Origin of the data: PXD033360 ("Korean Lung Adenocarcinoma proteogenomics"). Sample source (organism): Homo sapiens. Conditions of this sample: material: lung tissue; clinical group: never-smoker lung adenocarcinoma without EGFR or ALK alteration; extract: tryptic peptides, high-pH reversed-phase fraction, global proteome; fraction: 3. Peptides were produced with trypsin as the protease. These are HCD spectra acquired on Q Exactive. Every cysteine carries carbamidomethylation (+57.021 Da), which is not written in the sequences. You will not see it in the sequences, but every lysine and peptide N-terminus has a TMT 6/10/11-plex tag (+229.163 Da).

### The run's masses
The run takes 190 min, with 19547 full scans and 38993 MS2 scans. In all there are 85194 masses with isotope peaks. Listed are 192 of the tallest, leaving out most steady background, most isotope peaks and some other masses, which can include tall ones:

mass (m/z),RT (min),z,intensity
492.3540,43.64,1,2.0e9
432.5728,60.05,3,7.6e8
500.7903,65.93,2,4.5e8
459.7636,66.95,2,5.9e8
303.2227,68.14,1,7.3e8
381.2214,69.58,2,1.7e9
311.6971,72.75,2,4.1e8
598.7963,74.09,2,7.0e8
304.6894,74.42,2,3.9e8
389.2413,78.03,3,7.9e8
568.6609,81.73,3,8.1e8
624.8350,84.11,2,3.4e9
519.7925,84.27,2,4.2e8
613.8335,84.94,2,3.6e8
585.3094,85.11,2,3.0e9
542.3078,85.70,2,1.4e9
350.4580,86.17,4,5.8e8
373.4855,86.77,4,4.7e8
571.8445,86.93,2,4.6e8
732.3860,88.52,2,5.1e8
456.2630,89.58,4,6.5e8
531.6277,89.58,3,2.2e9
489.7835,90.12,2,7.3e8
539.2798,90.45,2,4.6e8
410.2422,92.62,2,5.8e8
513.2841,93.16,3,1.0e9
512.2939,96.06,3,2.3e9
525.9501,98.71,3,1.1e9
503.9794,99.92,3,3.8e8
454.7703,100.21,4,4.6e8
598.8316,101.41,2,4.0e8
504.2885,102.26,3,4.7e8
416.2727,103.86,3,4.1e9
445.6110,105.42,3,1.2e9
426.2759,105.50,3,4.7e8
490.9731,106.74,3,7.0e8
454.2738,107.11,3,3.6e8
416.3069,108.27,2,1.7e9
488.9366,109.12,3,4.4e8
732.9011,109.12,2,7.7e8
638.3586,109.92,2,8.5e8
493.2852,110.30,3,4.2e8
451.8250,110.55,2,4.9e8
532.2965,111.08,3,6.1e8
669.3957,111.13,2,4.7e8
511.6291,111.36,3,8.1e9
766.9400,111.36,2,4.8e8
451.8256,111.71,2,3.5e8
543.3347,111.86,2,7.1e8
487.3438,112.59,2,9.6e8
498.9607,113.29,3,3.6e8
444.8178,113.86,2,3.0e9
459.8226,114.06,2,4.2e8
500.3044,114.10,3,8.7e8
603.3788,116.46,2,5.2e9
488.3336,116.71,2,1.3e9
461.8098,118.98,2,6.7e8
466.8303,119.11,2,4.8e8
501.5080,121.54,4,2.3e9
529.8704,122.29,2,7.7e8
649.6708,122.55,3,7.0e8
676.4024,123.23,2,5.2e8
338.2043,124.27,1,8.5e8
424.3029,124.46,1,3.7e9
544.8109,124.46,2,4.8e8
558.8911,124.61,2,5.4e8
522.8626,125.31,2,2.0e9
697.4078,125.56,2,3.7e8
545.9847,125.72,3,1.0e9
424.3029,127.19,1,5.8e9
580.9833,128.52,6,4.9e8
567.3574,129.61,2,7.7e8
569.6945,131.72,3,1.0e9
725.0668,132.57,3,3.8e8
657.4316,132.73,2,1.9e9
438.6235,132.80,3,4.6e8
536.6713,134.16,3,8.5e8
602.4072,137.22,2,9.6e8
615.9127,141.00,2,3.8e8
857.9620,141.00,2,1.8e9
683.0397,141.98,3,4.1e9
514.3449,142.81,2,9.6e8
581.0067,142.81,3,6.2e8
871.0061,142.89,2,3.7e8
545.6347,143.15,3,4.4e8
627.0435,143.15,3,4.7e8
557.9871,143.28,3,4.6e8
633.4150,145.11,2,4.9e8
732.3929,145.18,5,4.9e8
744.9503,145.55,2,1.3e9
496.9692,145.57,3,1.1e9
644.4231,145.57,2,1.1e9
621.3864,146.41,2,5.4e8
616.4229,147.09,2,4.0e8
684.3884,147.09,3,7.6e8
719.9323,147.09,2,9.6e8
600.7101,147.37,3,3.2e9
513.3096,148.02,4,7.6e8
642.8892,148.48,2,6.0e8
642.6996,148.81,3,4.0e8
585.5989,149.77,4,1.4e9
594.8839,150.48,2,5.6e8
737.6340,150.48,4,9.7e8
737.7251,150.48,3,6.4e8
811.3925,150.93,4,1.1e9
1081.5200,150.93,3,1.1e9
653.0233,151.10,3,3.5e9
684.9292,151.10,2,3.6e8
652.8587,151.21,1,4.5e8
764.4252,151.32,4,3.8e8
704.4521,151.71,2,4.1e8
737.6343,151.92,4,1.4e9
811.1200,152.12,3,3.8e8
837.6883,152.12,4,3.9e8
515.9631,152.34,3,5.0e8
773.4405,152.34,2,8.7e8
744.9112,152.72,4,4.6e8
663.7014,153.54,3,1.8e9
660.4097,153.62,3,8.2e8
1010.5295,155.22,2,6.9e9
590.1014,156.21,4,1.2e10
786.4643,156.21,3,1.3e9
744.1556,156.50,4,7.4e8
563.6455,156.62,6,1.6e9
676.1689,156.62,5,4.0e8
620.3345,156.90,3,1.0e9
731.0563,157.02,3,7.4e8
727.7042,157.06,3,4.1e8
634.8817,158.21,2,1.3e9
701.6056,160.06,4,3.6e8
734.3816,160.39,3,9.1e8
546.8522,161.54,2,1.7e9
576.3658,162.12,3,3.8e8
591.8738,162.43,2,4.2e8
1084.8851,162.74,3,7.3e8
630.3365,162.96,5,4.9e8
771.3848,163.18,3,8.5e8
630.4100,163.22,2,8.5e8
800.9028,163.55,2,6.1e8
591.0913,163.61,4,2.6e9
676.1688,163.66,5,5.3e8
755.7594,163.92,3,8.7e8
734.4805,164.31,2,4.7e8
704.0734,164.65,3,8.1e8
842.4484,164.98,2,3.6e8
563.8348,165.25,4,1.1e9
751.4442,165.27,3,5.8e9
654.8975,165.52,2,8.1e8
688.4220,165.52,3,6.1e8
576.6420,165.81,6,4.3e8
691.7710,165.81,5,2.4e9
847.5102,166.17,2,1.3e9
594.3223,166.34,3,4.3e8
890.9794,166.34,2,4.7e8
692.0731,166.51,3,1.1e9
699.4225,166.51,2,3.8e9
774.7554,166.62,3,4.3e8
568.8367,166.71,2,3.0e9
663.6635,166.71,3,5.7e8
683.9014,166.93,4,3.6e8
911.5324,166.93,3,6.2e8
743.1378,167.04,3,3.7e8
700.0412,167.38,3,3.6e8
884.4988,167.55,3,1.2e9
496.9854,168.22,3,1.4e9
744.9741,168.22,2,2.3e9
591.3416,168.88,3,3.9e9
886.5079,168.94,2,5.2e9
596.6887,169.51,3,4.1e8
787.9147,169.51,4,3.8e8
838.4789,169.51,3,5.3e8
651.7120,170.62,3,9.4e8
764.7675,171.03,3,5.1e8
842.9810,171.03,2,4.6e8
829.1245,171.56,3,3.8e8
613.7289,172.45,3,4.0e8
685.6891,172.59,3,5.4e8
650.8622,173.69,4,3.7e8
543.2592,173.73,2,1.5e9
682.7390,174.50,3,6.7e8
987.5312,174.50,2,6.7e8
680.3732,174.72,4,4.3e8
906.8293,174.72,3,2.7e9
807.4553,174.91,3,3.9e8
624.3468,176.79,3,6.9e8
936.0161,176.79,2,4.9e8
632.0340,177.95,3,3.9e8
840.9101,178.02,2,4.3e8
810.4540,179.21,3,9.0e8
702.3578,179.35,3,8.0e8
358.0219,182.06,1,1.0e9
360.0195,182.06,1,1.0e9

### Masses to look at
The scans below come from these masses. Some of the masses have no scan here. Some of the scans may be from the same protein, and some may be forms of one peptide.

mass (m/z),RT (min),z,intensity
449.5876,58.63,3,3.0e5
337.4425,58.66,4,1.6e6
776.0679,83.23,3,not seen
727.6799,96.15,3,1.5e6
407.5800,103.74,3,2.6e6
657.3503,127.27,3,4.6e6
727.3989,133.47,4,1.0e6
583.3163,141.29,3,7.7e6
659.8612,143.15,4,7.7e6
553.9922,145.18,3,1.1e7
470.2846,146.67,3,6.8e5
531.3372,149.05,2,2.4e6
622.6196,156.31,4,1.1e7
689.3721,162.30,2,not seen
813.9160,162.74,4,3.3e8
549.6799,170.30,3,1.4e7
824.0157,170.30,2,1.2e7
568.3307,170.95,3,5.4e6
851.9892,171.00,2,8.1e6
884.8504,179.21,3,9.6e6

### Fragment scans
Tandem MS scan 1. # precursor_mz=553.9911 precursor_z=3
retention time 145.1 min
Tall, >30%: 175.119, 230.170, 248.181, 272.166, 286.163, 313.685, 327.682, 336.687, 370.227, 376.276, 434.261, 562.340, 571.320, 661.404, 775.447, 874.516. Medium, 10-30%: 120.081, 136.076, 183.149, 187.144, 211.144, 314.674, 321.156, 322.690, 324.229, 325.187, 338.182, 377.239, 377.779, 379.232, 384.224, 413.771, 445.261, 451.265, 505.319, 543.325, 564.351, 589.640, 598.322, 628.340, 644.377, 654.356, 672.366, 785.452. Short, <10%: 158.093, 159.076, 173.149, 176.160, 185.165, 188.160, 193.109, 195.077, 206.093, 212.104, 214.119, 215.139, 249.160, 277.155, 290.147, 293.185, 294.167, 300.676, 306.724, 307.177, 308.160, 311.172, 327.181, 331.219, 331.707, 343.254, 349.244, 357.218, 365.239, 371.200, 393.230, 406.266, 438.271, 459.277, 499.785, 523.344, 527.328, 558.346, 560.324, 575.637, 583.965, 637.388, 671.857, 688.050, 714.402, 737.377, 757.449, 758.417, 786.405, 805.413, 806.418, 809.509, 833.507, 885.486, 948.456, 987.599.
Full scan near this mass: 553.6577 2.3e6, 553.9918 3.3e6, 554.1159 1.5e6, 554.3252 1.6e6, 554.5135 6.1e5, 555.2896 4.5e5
Likeliest peptide: FGHTLVNPLLYR selected as M+1
Confidence in the match: 99%
From: Peroxidasin homolog (PXDN, Q92626)
Explained peaks:
120.08: Imm-F
136.08: Imm-Y
158.09: y1-NH3
175.12: y1
183.15: internal-PL-CO
187.14: internal-TL-CO
211.14: internal-PL
212.10: internal-NP
214.12: internal-VN
215.14: internal-TL
230.17: intact tag
277.16: b3-H2O++
286.16: b3++
311.17: internal-VNP
321.16: y2-NH3
322.69: y5-NH3++
324.23: internal-PLL
325.19: internal-NPL
327.68: b4-H2O++
336.69: b4++
338.18: y2
349.24: a1
377.24: b1
384.22: b5-H2O++
393.23: b5++
406.27: a2
434.26: b2
438.27: internal-NPLL
451.27: y3
499.79: b7++
543.33: a3
564.35: y4
571.32: b3
644.38: y5-NH3
654.36: b4-H2O
661.40: y5
672.37: b4
758.42: y6-NH3
775.45: y6
785.45: b5
874.52: y7
987.60: y8

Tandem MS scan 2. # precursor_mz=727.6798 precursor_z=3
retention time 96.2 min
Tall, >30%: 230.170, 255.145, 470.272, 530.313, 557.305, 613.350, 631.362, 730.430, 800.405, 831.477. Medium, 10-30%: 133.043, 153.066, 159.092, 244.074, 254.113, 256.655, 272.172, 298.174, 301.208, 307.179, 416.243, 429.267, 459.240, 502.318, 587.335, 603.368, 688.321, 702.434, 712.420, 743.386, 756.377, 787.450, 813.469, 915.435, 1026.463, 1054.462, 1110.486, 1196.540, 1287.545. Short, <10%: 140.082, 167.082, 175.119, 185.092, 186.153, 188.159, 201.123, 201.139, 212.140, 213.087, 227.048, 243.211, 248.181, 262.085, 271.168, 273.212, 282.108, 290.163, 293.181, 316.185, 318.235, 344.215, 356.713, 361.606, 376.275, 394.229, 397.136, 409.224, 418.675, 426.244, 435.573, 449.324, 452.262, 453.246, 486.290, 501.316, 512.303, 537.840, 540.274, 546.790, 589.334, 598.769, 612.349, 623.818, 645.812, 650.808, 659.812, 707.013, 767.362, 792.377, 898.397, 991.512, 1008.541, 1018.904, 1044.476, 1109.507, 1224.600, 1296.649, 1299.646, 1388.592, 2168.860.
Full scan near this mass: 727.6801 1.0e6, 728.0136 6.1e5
Likeliest peptide: AQTTVTCM(+15.99)ENGWSPTPR
Confidence in the match: 99%
From: Complement factor H (CFH, P08603)
Explained peaks:
133.04: Imm-C(cam)
159.09: Imm-W
167.08: internal-SP-H2O
175.12: y1
185.09: internal-SP
201.12: internal-TV
230.17: intact tag
244.07: internal-TC-H2O
255.15: y2-NH3
262.09: internal-TC
272.17: y2
273.21: a1
301.21: b1
429.27: b2
452.26: y4-H2O
453.25: y4-NH3
470.27: y4
502.32: a3
512.30: b3-H2O
530.31: b3
540.27: y5-NH3
557.31: y5
603.37: a4
613.35: b4-H2O
631.36: b4
702.43: a5
712.42: b5-H2O
730.43: b5
743.39: y6
800.41: y7
813.47: b6-H2O
831.48: b6
991.51: b7
1026.46: y9-NH3

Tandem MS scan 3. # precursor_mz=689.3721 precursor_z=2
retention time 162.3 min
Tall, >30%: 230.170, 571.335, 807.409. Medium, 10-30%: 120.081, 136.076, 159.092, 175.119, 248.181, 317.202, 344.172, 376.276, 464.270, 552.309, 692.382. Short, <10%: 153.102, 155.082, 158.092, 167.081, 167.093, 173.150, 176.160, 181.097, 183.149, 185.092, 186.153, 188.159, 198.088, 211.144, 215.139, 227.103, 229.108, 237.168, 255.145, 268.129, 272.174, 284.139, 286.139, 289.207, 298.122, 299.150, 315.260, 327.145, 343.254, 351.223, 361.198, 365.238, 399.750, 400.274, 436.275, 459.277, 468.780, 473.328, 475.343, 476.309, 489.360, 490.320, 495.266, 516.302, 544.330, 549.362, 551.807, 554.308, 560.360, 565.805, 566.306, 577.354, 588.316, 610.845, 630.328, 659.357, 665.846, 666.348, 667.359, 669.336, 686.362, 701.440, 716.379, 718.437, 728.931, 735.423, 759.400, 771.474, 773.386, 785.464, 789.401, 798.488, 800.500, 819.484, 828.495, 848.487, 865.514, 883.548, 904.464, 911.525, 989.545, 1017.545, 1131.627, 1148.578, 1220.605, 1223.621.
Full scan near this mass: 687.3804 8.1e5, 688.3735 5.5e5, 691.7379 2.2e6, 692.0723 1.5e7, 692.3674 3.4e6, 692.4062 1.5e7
Likeliest peptide: SFLDDPIWR
Confidence in the match: 99%
From: Cytoplasmic FMR1-interacting protein 1 (CYFIP1, Q7L576)
Explained peaks:
120.08: Imm-F
158.09: y1-NH3
159.09: Imm-W
175.12: y1
183.15: internal-PI-CO
211.14: internal-PI
230.17: intact tag
289.21: a1
317.20: b1
344.17: y2-NH3
361.20: y2
436.28: a2
464.27: b2
549.36: a3
554.31: y4-NH3
571.34: y4
577.35: b3
669.34: y5-NH3
686.36: y5
692.38: b4
789.40: b5-H2O
807.41: b5
904.46: b6
989.55: a7
1017.55: b7

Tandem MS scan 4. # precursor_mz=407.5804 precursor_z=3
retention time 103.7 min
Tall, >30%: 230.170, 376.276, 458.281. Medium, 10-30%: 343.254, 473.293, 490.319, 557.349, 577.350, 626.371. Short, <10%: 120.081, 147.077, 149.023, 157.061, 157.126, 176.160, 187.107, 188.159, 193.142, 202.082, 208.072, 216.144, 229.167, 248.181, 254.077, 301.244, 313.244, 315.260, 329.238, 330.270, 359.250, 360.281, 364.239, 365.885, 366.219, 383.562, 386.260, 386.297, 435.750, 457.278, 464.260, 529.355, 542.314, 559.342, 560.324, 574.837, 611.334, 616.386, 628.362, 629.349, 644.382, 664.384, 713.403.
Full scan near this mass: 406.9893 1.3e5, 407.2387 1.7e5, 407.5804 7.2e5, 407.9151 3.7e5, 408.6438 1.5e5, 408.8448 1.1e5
Likeliest peptide: LDVSSNK
Confidence in the match: 99%
From: Breast carcinoma-amplified sequence 1 (BCAS1, O75363)
Explained peaks:
187.11: internal-VS
202.08: internal-SN
230.17: intact tag
315.26: a1
343.25: b1
359.25: y1-NH3
376.28: y1
458.28: b2
473.29: y2-NH3
490.32: y2
529.36: a3
557.35: b3
559.34: y3-H2O
560.32: y3-NH3
577.35: y3
616.39: a4
626.37: b4-H2O
644.38: b4
664.38: y4
713.40: b5-H2O

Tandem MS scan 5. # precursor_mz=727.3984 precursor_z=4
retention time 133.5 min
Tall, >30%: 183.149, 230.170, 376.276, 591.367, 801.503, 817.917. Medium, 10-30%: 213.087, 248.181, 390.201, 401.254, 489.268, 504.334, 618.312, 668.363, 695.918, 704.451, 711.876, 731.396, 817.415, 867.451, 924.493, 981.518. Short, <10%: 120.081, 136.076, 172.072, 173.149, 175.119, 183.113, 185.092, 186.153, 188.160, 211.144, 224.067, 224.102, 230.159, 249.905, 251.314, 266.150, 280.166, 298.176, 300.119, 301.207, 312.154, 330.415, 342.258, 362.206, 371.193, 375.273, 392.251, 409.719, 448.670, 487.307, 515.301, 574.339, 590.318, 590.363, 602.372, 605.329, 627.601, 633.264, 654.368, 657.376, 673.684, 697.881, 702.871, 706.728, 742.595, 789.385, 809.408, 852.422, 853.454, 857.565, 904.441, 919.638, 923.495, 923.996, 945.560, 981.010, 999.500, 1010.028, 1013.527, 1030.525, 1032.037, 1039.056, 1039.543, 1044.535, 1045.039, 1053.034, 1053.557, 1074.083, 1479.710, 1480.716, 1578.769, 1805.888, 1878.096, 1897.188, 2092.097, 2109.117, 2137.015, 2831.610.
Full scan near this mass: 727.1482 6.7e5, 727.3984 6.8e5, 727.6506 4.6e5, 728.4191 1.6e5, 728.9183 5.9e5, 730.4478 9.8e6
Likeliest peptide: CVEISCKSPDVINGSPISQK selected as M+1
Confidence in the match: 95%
Also possible: CVEISCKSPDVIN(+0.98)GSPISQK (confidence 5%)
A deamidated peptide is hard to tell from a heavier isotope of the unmodified one.
From: Complement factor H (CFH, P08603)
Explained peaks under the best match:
172.07: internal-NG
183.15: internal-PI-CO
185.09: internal-SP
211.14: internal-PI
213.09: internal-PD
230.17: intact tag
280.17: internal-SPI-H2O
298.18: internal-SPI
300.12: internal-SPD
312.15: internal-PDV
362.21: a1
376.28: y1
390.20: b1
392.25: y5-H2O++
401.25: y5++
487.31: y2-NH3
489.27: b2
504.33: y2
574.34: y3-NH3
590.32: a3
591.37: y3
605.33: internal-SCK
618.31: b3
657.38: internal-KSPD
668.36: b7++
702.87: b8-H2O++
704.45: y4
711.88: b8++
731.40: b4
801.50: y5
809.41: b10-NH3++
817.92: b10++
867.45: b11++
924.00: b12++
924.49: b12++ M+1
945.56: y7
981.01: b13++
981.52: b13++ M+1
1044.54: b15-NH3++
1045.04: b15-NH3++ M+1
1053.03: b15++

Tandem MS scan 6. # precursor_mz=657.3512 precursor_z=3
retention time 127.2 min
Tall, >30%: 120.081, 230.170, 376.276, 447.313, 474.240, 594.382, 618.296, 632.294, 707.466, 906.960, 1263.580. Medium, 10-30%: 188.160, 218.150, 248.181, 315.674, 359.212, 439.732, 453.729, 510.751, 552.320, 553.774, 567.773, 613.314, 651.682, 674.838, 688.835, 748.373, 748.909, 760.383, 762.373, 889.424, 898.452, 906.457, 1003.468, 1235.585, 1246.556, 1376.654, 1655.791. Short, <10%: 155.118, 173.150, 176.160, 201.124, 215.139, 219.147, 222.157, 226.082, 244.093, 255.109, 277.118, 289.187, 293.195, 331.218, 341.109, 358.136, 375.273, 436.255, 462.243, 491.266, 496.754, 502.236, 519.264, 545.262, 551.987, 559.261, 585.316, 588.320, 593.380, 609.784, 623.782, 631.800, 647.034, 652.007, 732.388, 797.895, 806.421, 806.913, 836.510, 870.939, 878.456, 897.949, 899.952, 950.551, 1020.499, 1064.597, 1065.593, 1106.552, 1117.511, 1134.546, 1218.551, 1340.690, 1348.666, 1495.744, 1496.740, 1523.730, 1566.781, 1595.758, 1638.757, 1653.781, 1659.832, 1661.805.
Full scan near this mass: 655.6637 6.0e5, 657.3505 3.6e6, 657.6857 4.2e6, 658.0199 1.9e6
Likeliest peptide: EDRFENNELFAK
Confidence in the match: 99%
From: Protein diaphanous homolog 1 (DIAPH1, O60610)
Explained peaks:
120.08: Imm-F
226.08: internal-EN-H2O
230.17: intact tag
244.09: internal-EN
277.12: internal-FE
315.67: b3++
331.22: a1
358.14: internal-ENN
359.21: b1
376.28: y1
447.31: y2
453.73: b5++
474.24: b2
502.24: b6-NH3++
510.75: b6++
559.26: b7-NH3++
567.77: b7++
588.32: y8-H2O++
594.38: y3
613.31: b3-NH3
623.78: b8-NH3++
632.29: b8++
651.68: p-NH3+++
688.84: b9++
707.47: y4
748.91: y10++
760.38: b4-NH3
762.37: b10++
797.90: b11++
806.42: y11++
836.51: y5
878.46: a5
889.42: b5-NH3
906.46: b5
950.55: y6
1003.47: b6-NH3
1020.50: b6
1064.60: y7
1065.59: y7 M+1
1117.51: b7-NH3
1134.55: b7
1235.59: a8
1246.56: b8-NH3
1263.58: b8
1348.67: a9
1376.65: b9
1495.74: a10
1496.74: a10 M+1
1523.73: b10

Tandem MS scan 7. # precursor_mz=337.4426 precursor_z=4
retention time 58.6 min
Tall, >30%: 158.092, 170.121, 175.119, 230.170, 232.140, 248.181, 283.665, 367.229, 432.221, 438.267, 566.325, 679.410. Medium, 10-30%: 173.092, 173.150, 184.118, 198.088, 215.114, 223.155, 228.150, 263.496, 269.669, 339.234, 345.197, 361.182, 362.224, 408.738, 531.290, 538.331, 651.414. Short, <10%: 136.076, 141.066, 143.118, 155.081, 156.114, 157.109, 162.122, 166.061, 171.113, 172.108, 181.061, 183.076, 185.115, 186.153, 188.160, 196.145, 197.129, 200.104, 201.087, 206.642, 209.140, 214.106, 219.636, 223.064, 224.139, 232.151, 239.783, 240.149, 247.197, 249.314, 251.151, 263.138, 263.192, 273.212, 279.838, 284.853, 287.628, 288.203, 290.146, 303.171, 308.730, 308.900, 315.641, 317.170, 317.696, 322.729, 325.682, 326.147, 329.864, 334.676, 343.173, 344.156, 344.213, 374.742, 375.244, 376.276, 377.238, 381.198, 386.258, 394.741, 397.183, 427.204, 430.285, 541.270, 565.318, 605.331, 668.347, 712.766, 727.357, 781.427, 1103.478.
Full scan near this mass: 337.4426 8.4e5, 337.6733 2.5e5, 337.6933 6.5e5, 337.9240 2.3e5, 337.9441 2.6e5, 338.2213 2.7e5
Likeliest peptide: HAQIHVAEGR
Confidence in the match: 99%
From: Pyruvate carboxylase, mitochondrial (PC, P11498)
Explained peaks:
143.12: internal-VA-CO
157.11: y1-H2O
158.09: y1-NH3
171.11: internal-VA
172.11: internal-AQ-CO
173.09: internal-AE-CO
175.12: y1
183.08: internal-AE-H2O
184.12: b1++
200.10: internal-AQ
201.09: internal-AE
215.11: y2-NH3
219.64: b2++
223.16: internal-IH-CO
230.17: intact tag
232.14: y2
251.15: internal-IH
283.67: b3++
334.68: y6++
339.23: a1
343.17: y3-H2O
344.16: y3-NH3
361.18: y3
367.23: b1
408.74: b5++
432.22: y4
438.27: b2
531.29: y5
538.33: a3
566.33: b3
651.41: a4
668.35: y6
679.41: b4
781.43: y7

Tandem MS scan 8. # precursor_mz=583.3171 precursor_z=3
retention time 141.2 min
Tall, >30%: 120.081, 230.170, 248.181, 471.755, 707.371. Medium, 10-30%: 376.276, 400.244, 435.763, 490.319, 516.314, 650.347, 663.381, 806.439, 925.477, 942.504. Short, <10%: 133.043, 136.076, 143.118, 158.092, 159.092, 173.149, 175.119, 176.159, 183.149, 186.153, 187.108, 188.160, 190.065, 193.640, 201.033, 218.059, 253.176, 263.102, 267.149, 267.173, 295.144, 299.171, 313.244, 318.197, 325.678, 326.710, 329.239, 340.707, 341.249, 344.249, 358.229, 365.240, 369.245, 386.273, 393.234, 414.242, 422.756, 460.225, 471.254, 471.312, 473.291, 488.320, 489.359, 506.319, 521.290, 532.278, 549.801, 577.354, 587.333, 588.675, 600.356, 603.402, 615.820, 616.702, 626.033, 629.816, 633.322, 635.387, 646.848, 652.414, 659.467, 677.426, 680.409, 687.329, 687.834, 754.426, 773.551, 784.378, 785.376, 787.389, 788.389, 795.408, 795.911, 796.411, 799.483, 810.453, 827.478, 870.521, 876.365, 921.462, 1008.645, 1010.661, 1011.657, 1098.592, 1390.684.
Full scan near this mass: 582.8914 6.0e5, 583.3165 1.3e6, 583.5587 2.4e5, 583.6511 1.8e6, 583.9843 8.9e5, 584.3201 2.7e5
Likeliest peptide: RFFFDVGCNK
Confidence in the match: 99%
From: Transcriptional regulator protein Pur-beta (PURB, Q96QR8)
Explained peaks:
120.08: Imm-F
133.04: Imm-C(cam)
190.07: internal-GC-CO
193.64: b1++
218.06: internal-GC
230.17: intact tag
263.10: internal-FD
267.15: internal-FF-CO
267.17: b2++
295.14: internal-FF
325.68: y3++
340.71: b3++
376.28: y1
386.27: b1
414.24: b4++
471.76: b5++
473.29: y2-NH3
490.32: y2
516.31: b2-NH3
521.29: b6++
549.80: b7++
629.82: b8++
633.32: y3-NH3
650.35: y3
652.41: a3
663.38: b3-NH3
680.41: b3
707.37: y4
799.48: a4
806.44: y5
810.45: b4-NH3
827.48: b4
921.46: y6
925.48: b5-NH3
942.50: b5
1098.59: b7

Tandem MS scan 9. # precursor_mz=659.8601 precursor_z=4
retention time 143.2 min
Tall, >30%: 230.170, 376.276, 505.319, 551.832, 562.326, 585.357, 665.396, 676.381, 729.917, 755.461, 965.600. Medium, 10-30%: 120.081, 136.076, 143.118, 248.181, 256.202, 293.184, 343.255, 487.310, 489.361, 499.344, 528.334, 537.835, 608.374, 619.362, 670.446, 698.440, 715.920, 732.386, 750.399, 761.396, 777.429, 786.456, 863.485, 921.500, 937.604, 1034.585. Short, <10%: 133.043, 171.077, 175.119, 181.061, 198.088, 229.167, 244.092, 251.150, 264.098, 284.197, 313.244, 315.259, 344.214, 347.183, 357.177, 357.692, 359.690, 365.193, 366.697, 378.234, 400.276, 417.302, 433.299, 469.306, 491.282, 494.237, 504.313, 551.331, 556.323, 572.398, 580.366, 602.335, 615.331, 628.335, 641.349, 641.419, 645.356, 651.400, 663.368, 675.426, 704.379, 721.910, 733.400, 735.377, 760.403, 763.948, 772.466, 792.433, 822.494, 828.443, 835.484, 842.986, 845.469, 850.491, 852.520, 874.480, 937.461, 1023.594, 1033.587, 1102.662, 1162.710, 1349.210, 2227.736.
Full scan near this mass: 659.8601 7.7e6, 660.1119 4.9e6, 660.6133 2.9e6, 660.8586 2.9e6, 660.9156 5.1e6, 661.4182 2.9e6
Likeliest peptide: LGQGIGPIHLNEIQCTGNEK
Confidence in the match: 99%
From: Lysyl oxidase homolog 2 (LOXL2, Q9Y4K0)
Explained peaks:
133.04: Imm-C(cam)
230.17: intact tag
244.09: internal-NE
251.15: internal-IH
315.26: a1
343.26: b1
357.18: internal-LNE
365.19: internal-HLN
376.28: y1
400.28: b2
487.31: y2-H2O
494.24: internal-HLNE
505.32: y2
528.33: b3
551.83: b9++
585.36: b4
602.34: y3-NH3
608.37: b10++
619.36: y3
665.40: b11++
670.45: a5
676.38: y4
698.44: b5
729.92: b12++
755.46: b6
760.40: y5-NH3
777.43: y5
786.46: b13++
835.48: b7-NH3
850.49: b14++
852.52: b7
921.50: b15-H2O++
937.46: y6
937.60: a8
965.60: b8
1102.66: b9

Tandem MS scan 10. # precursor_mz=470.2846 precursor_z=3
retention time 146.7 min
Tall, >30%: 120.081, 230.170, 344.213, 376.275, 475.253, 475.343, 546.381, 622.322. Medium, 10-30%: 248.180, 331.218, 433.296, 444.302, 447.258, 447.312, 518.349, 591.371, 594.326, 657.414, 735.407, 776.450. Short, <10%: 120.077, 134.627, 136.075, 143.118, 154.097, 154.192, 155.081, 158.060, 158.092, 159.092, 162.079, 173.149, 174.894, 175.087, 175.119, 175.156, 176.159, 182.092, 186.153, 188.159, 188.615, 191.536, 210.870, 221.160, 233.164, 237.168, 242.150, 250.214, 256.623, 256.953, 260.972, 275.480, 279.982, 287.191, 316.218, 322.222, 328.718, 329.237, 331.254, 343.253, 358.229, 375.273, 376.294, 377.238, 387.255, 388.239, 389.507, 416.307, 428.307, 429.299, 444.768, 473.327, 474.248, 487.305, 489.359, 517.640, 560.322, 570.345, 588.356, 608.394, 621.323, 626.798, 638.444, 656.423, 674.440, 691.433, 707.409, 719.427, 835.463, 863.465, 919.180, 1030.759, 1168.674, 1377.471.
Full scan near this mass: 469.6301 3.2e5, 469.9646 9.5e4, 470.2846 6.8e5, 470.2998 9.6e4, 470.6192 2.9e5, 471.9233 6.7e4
Likeliest peptide: NMFLQAVK
Confidence in the match: 99%
From: Protein diaphanous homolog 1 (DIAPH1, O60610)
Explained peaks:
120.08: Imm-F
230.17: intact tag
242.15: internal-LQ
316.22: a1
344.21: b1
376.28: y1
447.26: a2
475.25: b2
475.34: y2
546.38: y3
594.33: a3
622.32: b3
657.41: y4-NH3
674.44: y4
707.41: a4
735.41: b4
835.46: a5
863.47: b5

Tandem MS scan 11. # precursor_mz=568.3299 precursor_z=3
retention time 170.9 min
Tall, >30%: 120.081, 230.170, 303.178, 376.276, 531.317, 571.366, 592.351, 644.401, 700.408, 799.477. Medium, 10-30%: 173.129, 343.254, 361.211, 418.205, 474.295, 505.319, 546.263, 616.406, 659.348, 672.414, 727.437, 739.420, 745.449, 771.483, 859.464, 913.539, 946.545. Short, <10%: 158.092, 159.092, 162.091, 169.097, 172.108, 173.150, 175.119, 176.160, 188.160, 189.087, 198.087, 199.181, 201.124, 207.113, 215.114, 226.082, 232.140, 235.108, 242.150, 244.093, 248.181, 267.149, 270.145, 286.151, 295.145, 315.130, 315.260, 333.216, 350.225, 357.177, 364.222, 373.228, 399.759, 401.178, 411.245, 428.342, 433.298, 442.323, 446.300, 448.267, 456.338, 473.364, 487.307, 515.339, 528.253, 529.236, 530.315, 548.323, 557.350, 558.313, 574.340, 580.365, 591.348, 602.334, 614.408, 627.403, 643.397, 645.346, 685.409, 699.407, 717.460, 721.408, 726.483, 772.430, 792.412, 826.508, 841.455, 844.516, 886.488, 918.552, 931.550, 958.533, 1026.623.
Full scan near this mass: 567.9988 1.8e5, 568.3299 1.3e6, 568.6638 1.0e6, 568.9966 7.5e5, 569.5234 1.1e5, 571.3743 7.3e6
Likeliest peptide: MLGLTVSLIQDAGR
Confidence in the match: 99%
From: Peptidyl-tRNA hydrolase 2, mitochondrial (PTRH2, Q9Y3E5)
Explained peaks:
158.09: y1-NH3
175.12: y1
215.11: y2-NH3
230.17: intact tag
232.14: y2
244.09: internal-DAG
286.15: y3-NH3
303.18: y3
315.13: internal-QDA
333.22: a1
357.18: internal-IQD
361.21: b1
401.18: y4-NH3
418.21: y4
446.30: a2
474.30: b2
528.25: y5-H2O
529.24: y5-NH3
531.32: b3
546.26: y5
616.41: a4
644.40: b4
659.35: y6
727.44: b5-H2O
745.45: b5
772.43: y7
826.51: b6-H2O
841.46: y8-H2O
844.52: b6
859.46: y8
913.54: b7-H2O
931.55: b7
958.53: y9
1026.62: b8-H2O

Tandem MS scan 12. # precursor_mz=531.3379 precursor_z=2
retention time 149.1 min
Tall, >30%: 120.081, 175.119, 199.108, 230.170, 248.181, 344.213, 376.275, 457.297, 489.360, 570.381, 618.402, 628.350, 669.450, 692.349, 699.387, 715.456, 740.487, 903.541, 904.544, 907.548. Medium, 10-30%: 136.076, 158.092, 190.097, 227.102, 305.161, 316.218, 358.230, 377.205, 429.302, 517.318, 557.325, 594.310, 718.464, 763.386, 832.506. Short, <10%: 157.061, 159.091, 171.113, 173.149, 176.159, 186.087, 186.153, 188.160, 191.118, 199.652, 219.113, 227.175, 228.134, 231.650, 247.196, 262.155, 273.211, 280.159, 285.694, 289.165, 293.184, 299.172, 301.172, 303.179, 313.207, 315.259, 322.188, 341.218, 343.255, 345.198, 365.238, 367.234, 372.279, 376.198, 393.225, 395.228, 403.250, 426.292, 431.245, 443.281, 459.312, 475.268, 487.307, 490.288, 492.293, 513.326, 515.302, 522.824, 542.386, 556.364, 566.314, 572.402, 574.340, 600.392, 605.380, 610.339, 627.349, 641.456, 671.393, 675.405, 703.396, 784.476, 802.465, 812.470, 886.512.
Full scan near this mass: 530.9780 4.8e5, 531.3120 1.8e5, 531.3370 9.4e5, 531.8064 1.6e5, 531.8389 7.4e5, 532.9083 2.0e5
Likeliest peptide: NLLVAFR
Confidence in the match: 99%
From: MMS19 nucleotide excision repair protein homolog (MMS19, Q96T76)
Explained peaks:
120.08: Imm-F
158.09: y1-NH3
175.12: y1
230.17: intact tag
305.16: y2-NH3
316.22: a1
322.19: y2
344.21: b1
376.20: y3-NH3
393.23: y3
429.30: a2
457.30: b2
475.27: y4-NH3
492.29: y4
522.82: p-NH3++
542.39: a3
570.38: b3
605.38: y5
641.46: a4
669.45: b4
718.46: y6
740.49: b5
Another precursor seems to contribute: M(+15.99)ISDAIPELK, 3+, precursor 530.98. Ions: y1 376.28, y2 489.36, b2 490.29, y3 618.40, b4 692.35, y4 715.46, b5 763.39

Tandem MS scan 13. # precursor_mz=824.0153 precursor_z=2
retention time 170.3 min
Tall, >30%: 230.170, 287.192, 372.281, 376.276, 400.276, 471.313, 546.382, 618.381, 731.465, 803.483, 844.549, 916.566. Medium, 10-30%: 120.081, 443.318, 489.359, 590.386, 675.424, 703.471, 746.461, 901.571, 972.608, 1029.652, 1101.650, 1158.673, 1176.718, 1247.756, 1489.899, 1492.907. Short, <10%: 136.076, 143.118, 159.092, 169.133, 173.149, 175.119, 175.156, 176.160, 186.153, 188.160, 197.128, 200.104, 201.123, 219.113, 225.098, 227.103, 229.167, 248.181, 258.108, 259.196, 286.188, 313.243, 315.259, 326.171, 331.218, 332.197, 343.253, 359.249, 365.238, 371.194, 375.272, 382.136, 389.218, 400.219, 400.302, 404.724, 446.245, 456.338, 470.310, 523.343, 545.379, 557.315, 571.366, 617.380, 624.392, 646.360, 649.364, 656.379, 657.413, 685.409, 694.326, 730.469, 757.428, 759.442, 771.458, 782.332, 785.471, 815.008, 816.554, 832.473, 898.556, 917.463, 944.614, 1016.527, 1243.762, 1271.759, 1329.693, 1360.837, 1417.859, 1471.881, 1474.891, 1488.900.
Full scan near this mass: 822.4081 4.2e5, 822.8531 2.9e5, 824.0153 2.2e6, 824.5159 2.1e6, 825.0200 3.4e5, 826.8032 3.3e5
Likeliest peptide: GLAFILGAEGIK
Confidence in the match: 99%
From: Brefeldin A-inhibited guanine nucleotide-exchange protein 3 (ARFGEF3, Q5TH69)
Explained peaks:
120.08: Imm-F
219.11: internal-AF
230.17: intact tag
258.11: internal-GAE
259.20: a1
287.19: b1
332.20: internal-LAF
359.25: y1-NH3
371.19: internal-LGAE
372.28: a2
376.28: y1
400.28: b2
443.32: a3
471.31: b3
489.36: y2
546.38: y3
590.39: a4
618.38: b4
657.41: y4-H2O
675.42: y4
703.47: a5
731.47: b5
746.46: y5
785.47: y6-H2O
803.48: y6
815.01: p-H2O++
816.55: a6
844.55: b6
898.56: y7-H2O
901.57: b7
916.57: y7
944.61: a8
972.61: b8
1029.65: y8
1101.65: b9
1158.67: b10
1176.72: y9
1243.76: a11
1247.76: y10
1271.76: b11
1360.84: y11

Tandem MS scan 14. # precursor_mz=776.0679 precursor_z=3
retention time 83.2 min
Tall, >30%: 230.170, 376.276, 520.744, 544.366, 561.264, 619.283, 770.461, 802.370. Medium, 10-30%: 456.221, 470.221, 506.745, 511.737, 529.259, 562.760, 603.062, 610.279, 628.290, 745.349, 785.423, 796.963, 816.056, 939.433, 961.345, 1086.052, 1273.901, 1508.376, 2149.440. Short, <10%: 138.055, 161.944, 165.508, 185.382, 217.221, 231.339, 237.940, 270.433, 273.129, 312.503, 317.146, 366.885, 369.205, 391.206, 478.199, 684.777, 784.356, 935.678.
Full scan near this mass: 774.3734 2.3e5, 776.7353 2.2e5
Likeliest peptide: GCNPSGHTQSVTTPEPAK
Confidence in the match: 99%
From: Breast carcinoma-amplified sequence 1 (BCAS1, O75363)
Explained peaks:
230.17: intact tag
317.15: internal-TQS
376.28: y1
470.22: b7++
511.74: b8-H2O++
520.74: b8++
544.37: y3
561.26: b3
619.28: b10-H2O++
628.29: b10++
745.35: b5
770.46: y5
784.36: b6-H2O
802.37: b6
939.43: b7

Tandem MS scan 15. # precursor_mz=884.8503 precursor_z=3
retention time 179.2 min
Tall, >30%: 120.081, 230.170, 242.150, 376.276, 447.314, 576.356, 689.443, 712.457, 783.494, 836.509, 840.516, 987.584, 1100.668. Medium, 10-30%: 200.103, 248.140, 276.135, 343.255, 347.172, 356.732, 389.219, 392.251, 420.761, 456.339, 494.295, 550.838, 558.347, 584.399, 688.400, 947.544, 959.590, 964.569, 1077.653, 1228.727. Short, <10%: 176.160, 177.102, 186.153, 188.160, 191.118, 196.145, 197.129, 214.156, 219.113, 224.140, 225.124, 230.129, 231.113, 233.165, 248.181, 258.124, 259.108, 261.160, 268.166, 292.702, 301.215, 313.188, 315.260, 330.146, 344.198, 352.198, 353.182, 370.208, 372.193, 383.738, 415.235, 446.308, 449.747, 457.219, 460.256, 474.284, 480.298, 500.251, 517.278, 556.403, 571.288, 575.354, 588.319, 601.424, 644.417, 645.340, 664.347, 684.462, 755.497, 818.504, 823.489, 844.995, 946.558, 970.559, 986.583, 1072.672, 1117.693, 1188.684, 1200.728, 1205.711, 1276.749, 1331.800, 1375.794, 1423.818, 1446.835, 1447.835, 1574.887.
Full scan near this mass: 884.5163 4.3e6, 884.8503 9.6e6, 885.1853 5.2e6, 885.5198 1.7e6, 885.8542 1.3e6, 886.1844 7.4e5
Likeliest peptide: ILQQAGFIQFAQLQFLEAK selected as M+1
Confidence in the match: 99%
From: Transforming growth factor-beta receptor-associated protein 1 (TGFBRAP1, Q8WUH2)
Explained peaks:
120.08: Imm-F
191.12: internal-FA-CO
200.10: internal-QA
214.16: internal-LQ-CO
219.11: internal-FA
230.17: intact tag
233.17: internal-FI-CO
242.15: internal-LQ
248.14: internal-QF-CO
261.16: internal-FI
276.14: internal-QF
313.19: internal-AQL
315.26: a1
343.26: b1
347.17: internal-QFA
370.21: internal-LQQ
376.28: y1
389.22: internal-FIQ
447.31: y2
456.34: b2
460.26: internal-IQFA
517.28: internal-QLQF
556.40: a3
558.35: y3-H2O
576.36: y3
584.40: b3
684.46: a4
689.44: y4
712.46: b4
755.50: a5
783.49: b5
818.50: y5-H2O
823.49: b6-NH3
836.51: y5
840.52: b6
946.56: y6-H2O
947.54: y6-NH3
959.59: a7
964.57: y6
987.58: b7
1072.67: a8
1077.65: y7
1100.67: b8
1188.68: y8-NH3
1200.73: a9
1205.71: y8
1228.73: b9
1276.75: y9
1375.79: b10
1423.82: y10
1446.84: b11
1447.84: b11 M+1
1574.89: b12

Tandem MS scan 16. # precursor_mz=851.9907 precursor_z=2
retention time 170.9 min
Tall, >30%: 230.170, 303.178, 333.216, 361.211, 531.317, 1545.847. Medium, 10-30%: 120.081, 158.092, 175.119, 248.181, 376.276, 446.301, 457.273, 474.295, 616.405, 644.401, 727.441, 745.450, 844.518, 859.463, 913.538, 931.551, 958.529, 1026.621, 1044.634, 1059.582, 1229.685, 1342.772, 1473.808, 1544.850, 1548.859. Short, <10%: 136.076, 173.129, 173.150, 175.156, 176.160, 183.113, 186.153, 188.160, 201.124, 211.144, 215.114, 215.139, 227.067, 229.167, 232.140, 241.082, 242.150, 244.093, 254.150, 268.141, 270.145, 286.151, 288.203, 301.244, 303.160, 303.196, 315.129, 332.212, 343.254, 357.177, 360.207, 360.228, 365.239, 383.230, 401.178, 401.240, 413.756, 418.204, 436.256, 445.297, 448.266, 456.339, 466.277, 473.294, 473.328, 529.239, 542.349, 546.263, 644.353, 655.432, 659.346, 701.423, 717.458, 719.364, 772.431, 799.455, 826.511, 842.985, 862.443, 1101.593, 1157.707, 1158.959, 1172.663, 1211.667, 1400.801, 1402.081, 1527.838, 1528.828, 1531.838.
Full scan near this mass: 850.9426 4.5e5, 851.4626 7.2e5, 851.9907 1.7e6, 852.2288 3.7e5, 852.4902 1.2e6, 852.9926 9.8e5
The same neutral mass as scan 11, at another charge and at about the same time. Recurring here: scan 11's y2, y3, y4, y5, y6, y7, y8 and y9.
Likeliest peptide: MLGLTVSLIQDAGR
Confidence in the match: 99%
From: Peptidyl-tRNA hydrolase 2, mitochondrial (PTRH2, Q9Y3E5)
Explained peaks:
158.09: y1-NH3
173.13: internal-TV-CO
175.12: y1
183.11: internal-TV-H2O
201.12: internal-TV
215.11: y2-NH3
215.14: internal-LT
230.17: intact tag
232.14: y2
242.15: internal-IQ
244.09: internal-QD
286.15: y3-NH3
303.18: y3
315.13: internal-QDA
333.22: a1
357.18: internal-IQD
361.21: b1
401.18: y4-NH3
401.24: internal-LTVS
418.20: y4
446.30: a2
474.30: b2
529.24: y5-NH3
531.32: b3
546.26: y5
616.41: a4
644.40: b4
659.35: y6
717.46: a5
727.44: b5-H2O
745.45: b5
772.43: y7
826.51: b6-H2O
842.99: p-H2O++
844.52: b6
859.46: y8
913.54: b7-H2O
931.55: b7
958.53: y9
1026.62: b8-H2O
1044.63: b8
1059.58: y10
1157.71: b9
1172.66: y11
1211.67: y12-H2O
1229.69: y12
1342.77: y13
1400.80: b11

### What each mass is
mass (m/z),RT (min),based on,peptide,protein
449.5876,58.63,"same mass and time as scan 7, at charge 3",HAQIHVAEGR,PC
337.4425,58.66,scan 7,HAQIHVAEGR,PC
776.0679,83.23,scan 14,GCNPSGHTQSVTTPEPAK,BCAS1
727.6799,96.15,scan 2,AQTTVTCM(+15.99)ENGWSPTPR,CFH
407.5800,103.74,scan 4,LDVSSNK,BCAS1
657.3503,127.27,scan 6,EDRFENNELFAK,DIAPH1
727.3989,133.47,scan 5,CVEISCKSPDVINGSPISQK selected as M+1,CFH
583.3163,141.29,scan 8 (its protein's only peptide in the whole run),RFFFDVGCNK,PURB (rests on one peptide)
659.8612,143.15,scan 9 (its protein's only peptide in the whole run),LGQGIGPIHLNEIQCTGNEK,LOXL2 (rests on one peptide)
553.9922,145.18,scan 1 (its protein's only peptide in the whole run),FGHTLVNPLLYR selected as M+1,PXDN (rests on one peptide)
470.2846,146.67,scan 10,NMFLQAVK,DIAPH1
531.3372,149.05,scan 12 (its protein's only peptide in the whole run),NLLVAFR,MMS19 (rests on one peptide)
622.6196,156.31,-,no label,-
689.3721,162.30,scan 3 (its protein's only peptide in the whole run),SFLDDPIWR,CYFIP1 (rests on one peptide)
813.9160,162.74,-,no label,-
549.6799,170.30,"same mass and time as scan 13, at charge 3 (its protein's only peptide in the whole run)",GLAFILGAEGIK,ARFGEF3 (rests on one peptide)
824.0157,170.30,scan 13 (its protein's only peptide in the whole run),GLAFILGAEGIK,ARFGEF3 (rests on one peptide)
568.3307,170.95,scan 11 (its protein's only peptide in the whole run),MLGLTVSLIQDAGR,PTRH2 (rests on one peptide)
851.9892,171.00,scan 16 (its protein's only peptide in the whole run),MLGLTVSLIQDAGR,PTRH2 (rests on one peptide)
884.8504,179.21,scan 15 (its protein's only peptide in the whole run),ILQQAGFIQFAQLQFLEAK selected as M+1,TGFBRAP1 (rests on one peptide)

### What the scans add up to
- Scans 2 and 5: 2 peptides of Complement factor H (CFH, P08603). These scans cover residues 205-224 and 425-441 of its 1231 residues.
- Scans 4 and 14: 2 peptides of Breast carcinoma-amplified sequence 1 (BCAS1, O75363). These scans cover residues 121-127 and 342-359 of its 584 residues.
- Scans 6 and 10: 2 peptides of Protein diaphanous homolog 1 (DIAPH1, O60610). These scans cover residues 803-814 and 1143-1150 of its 1272 residues.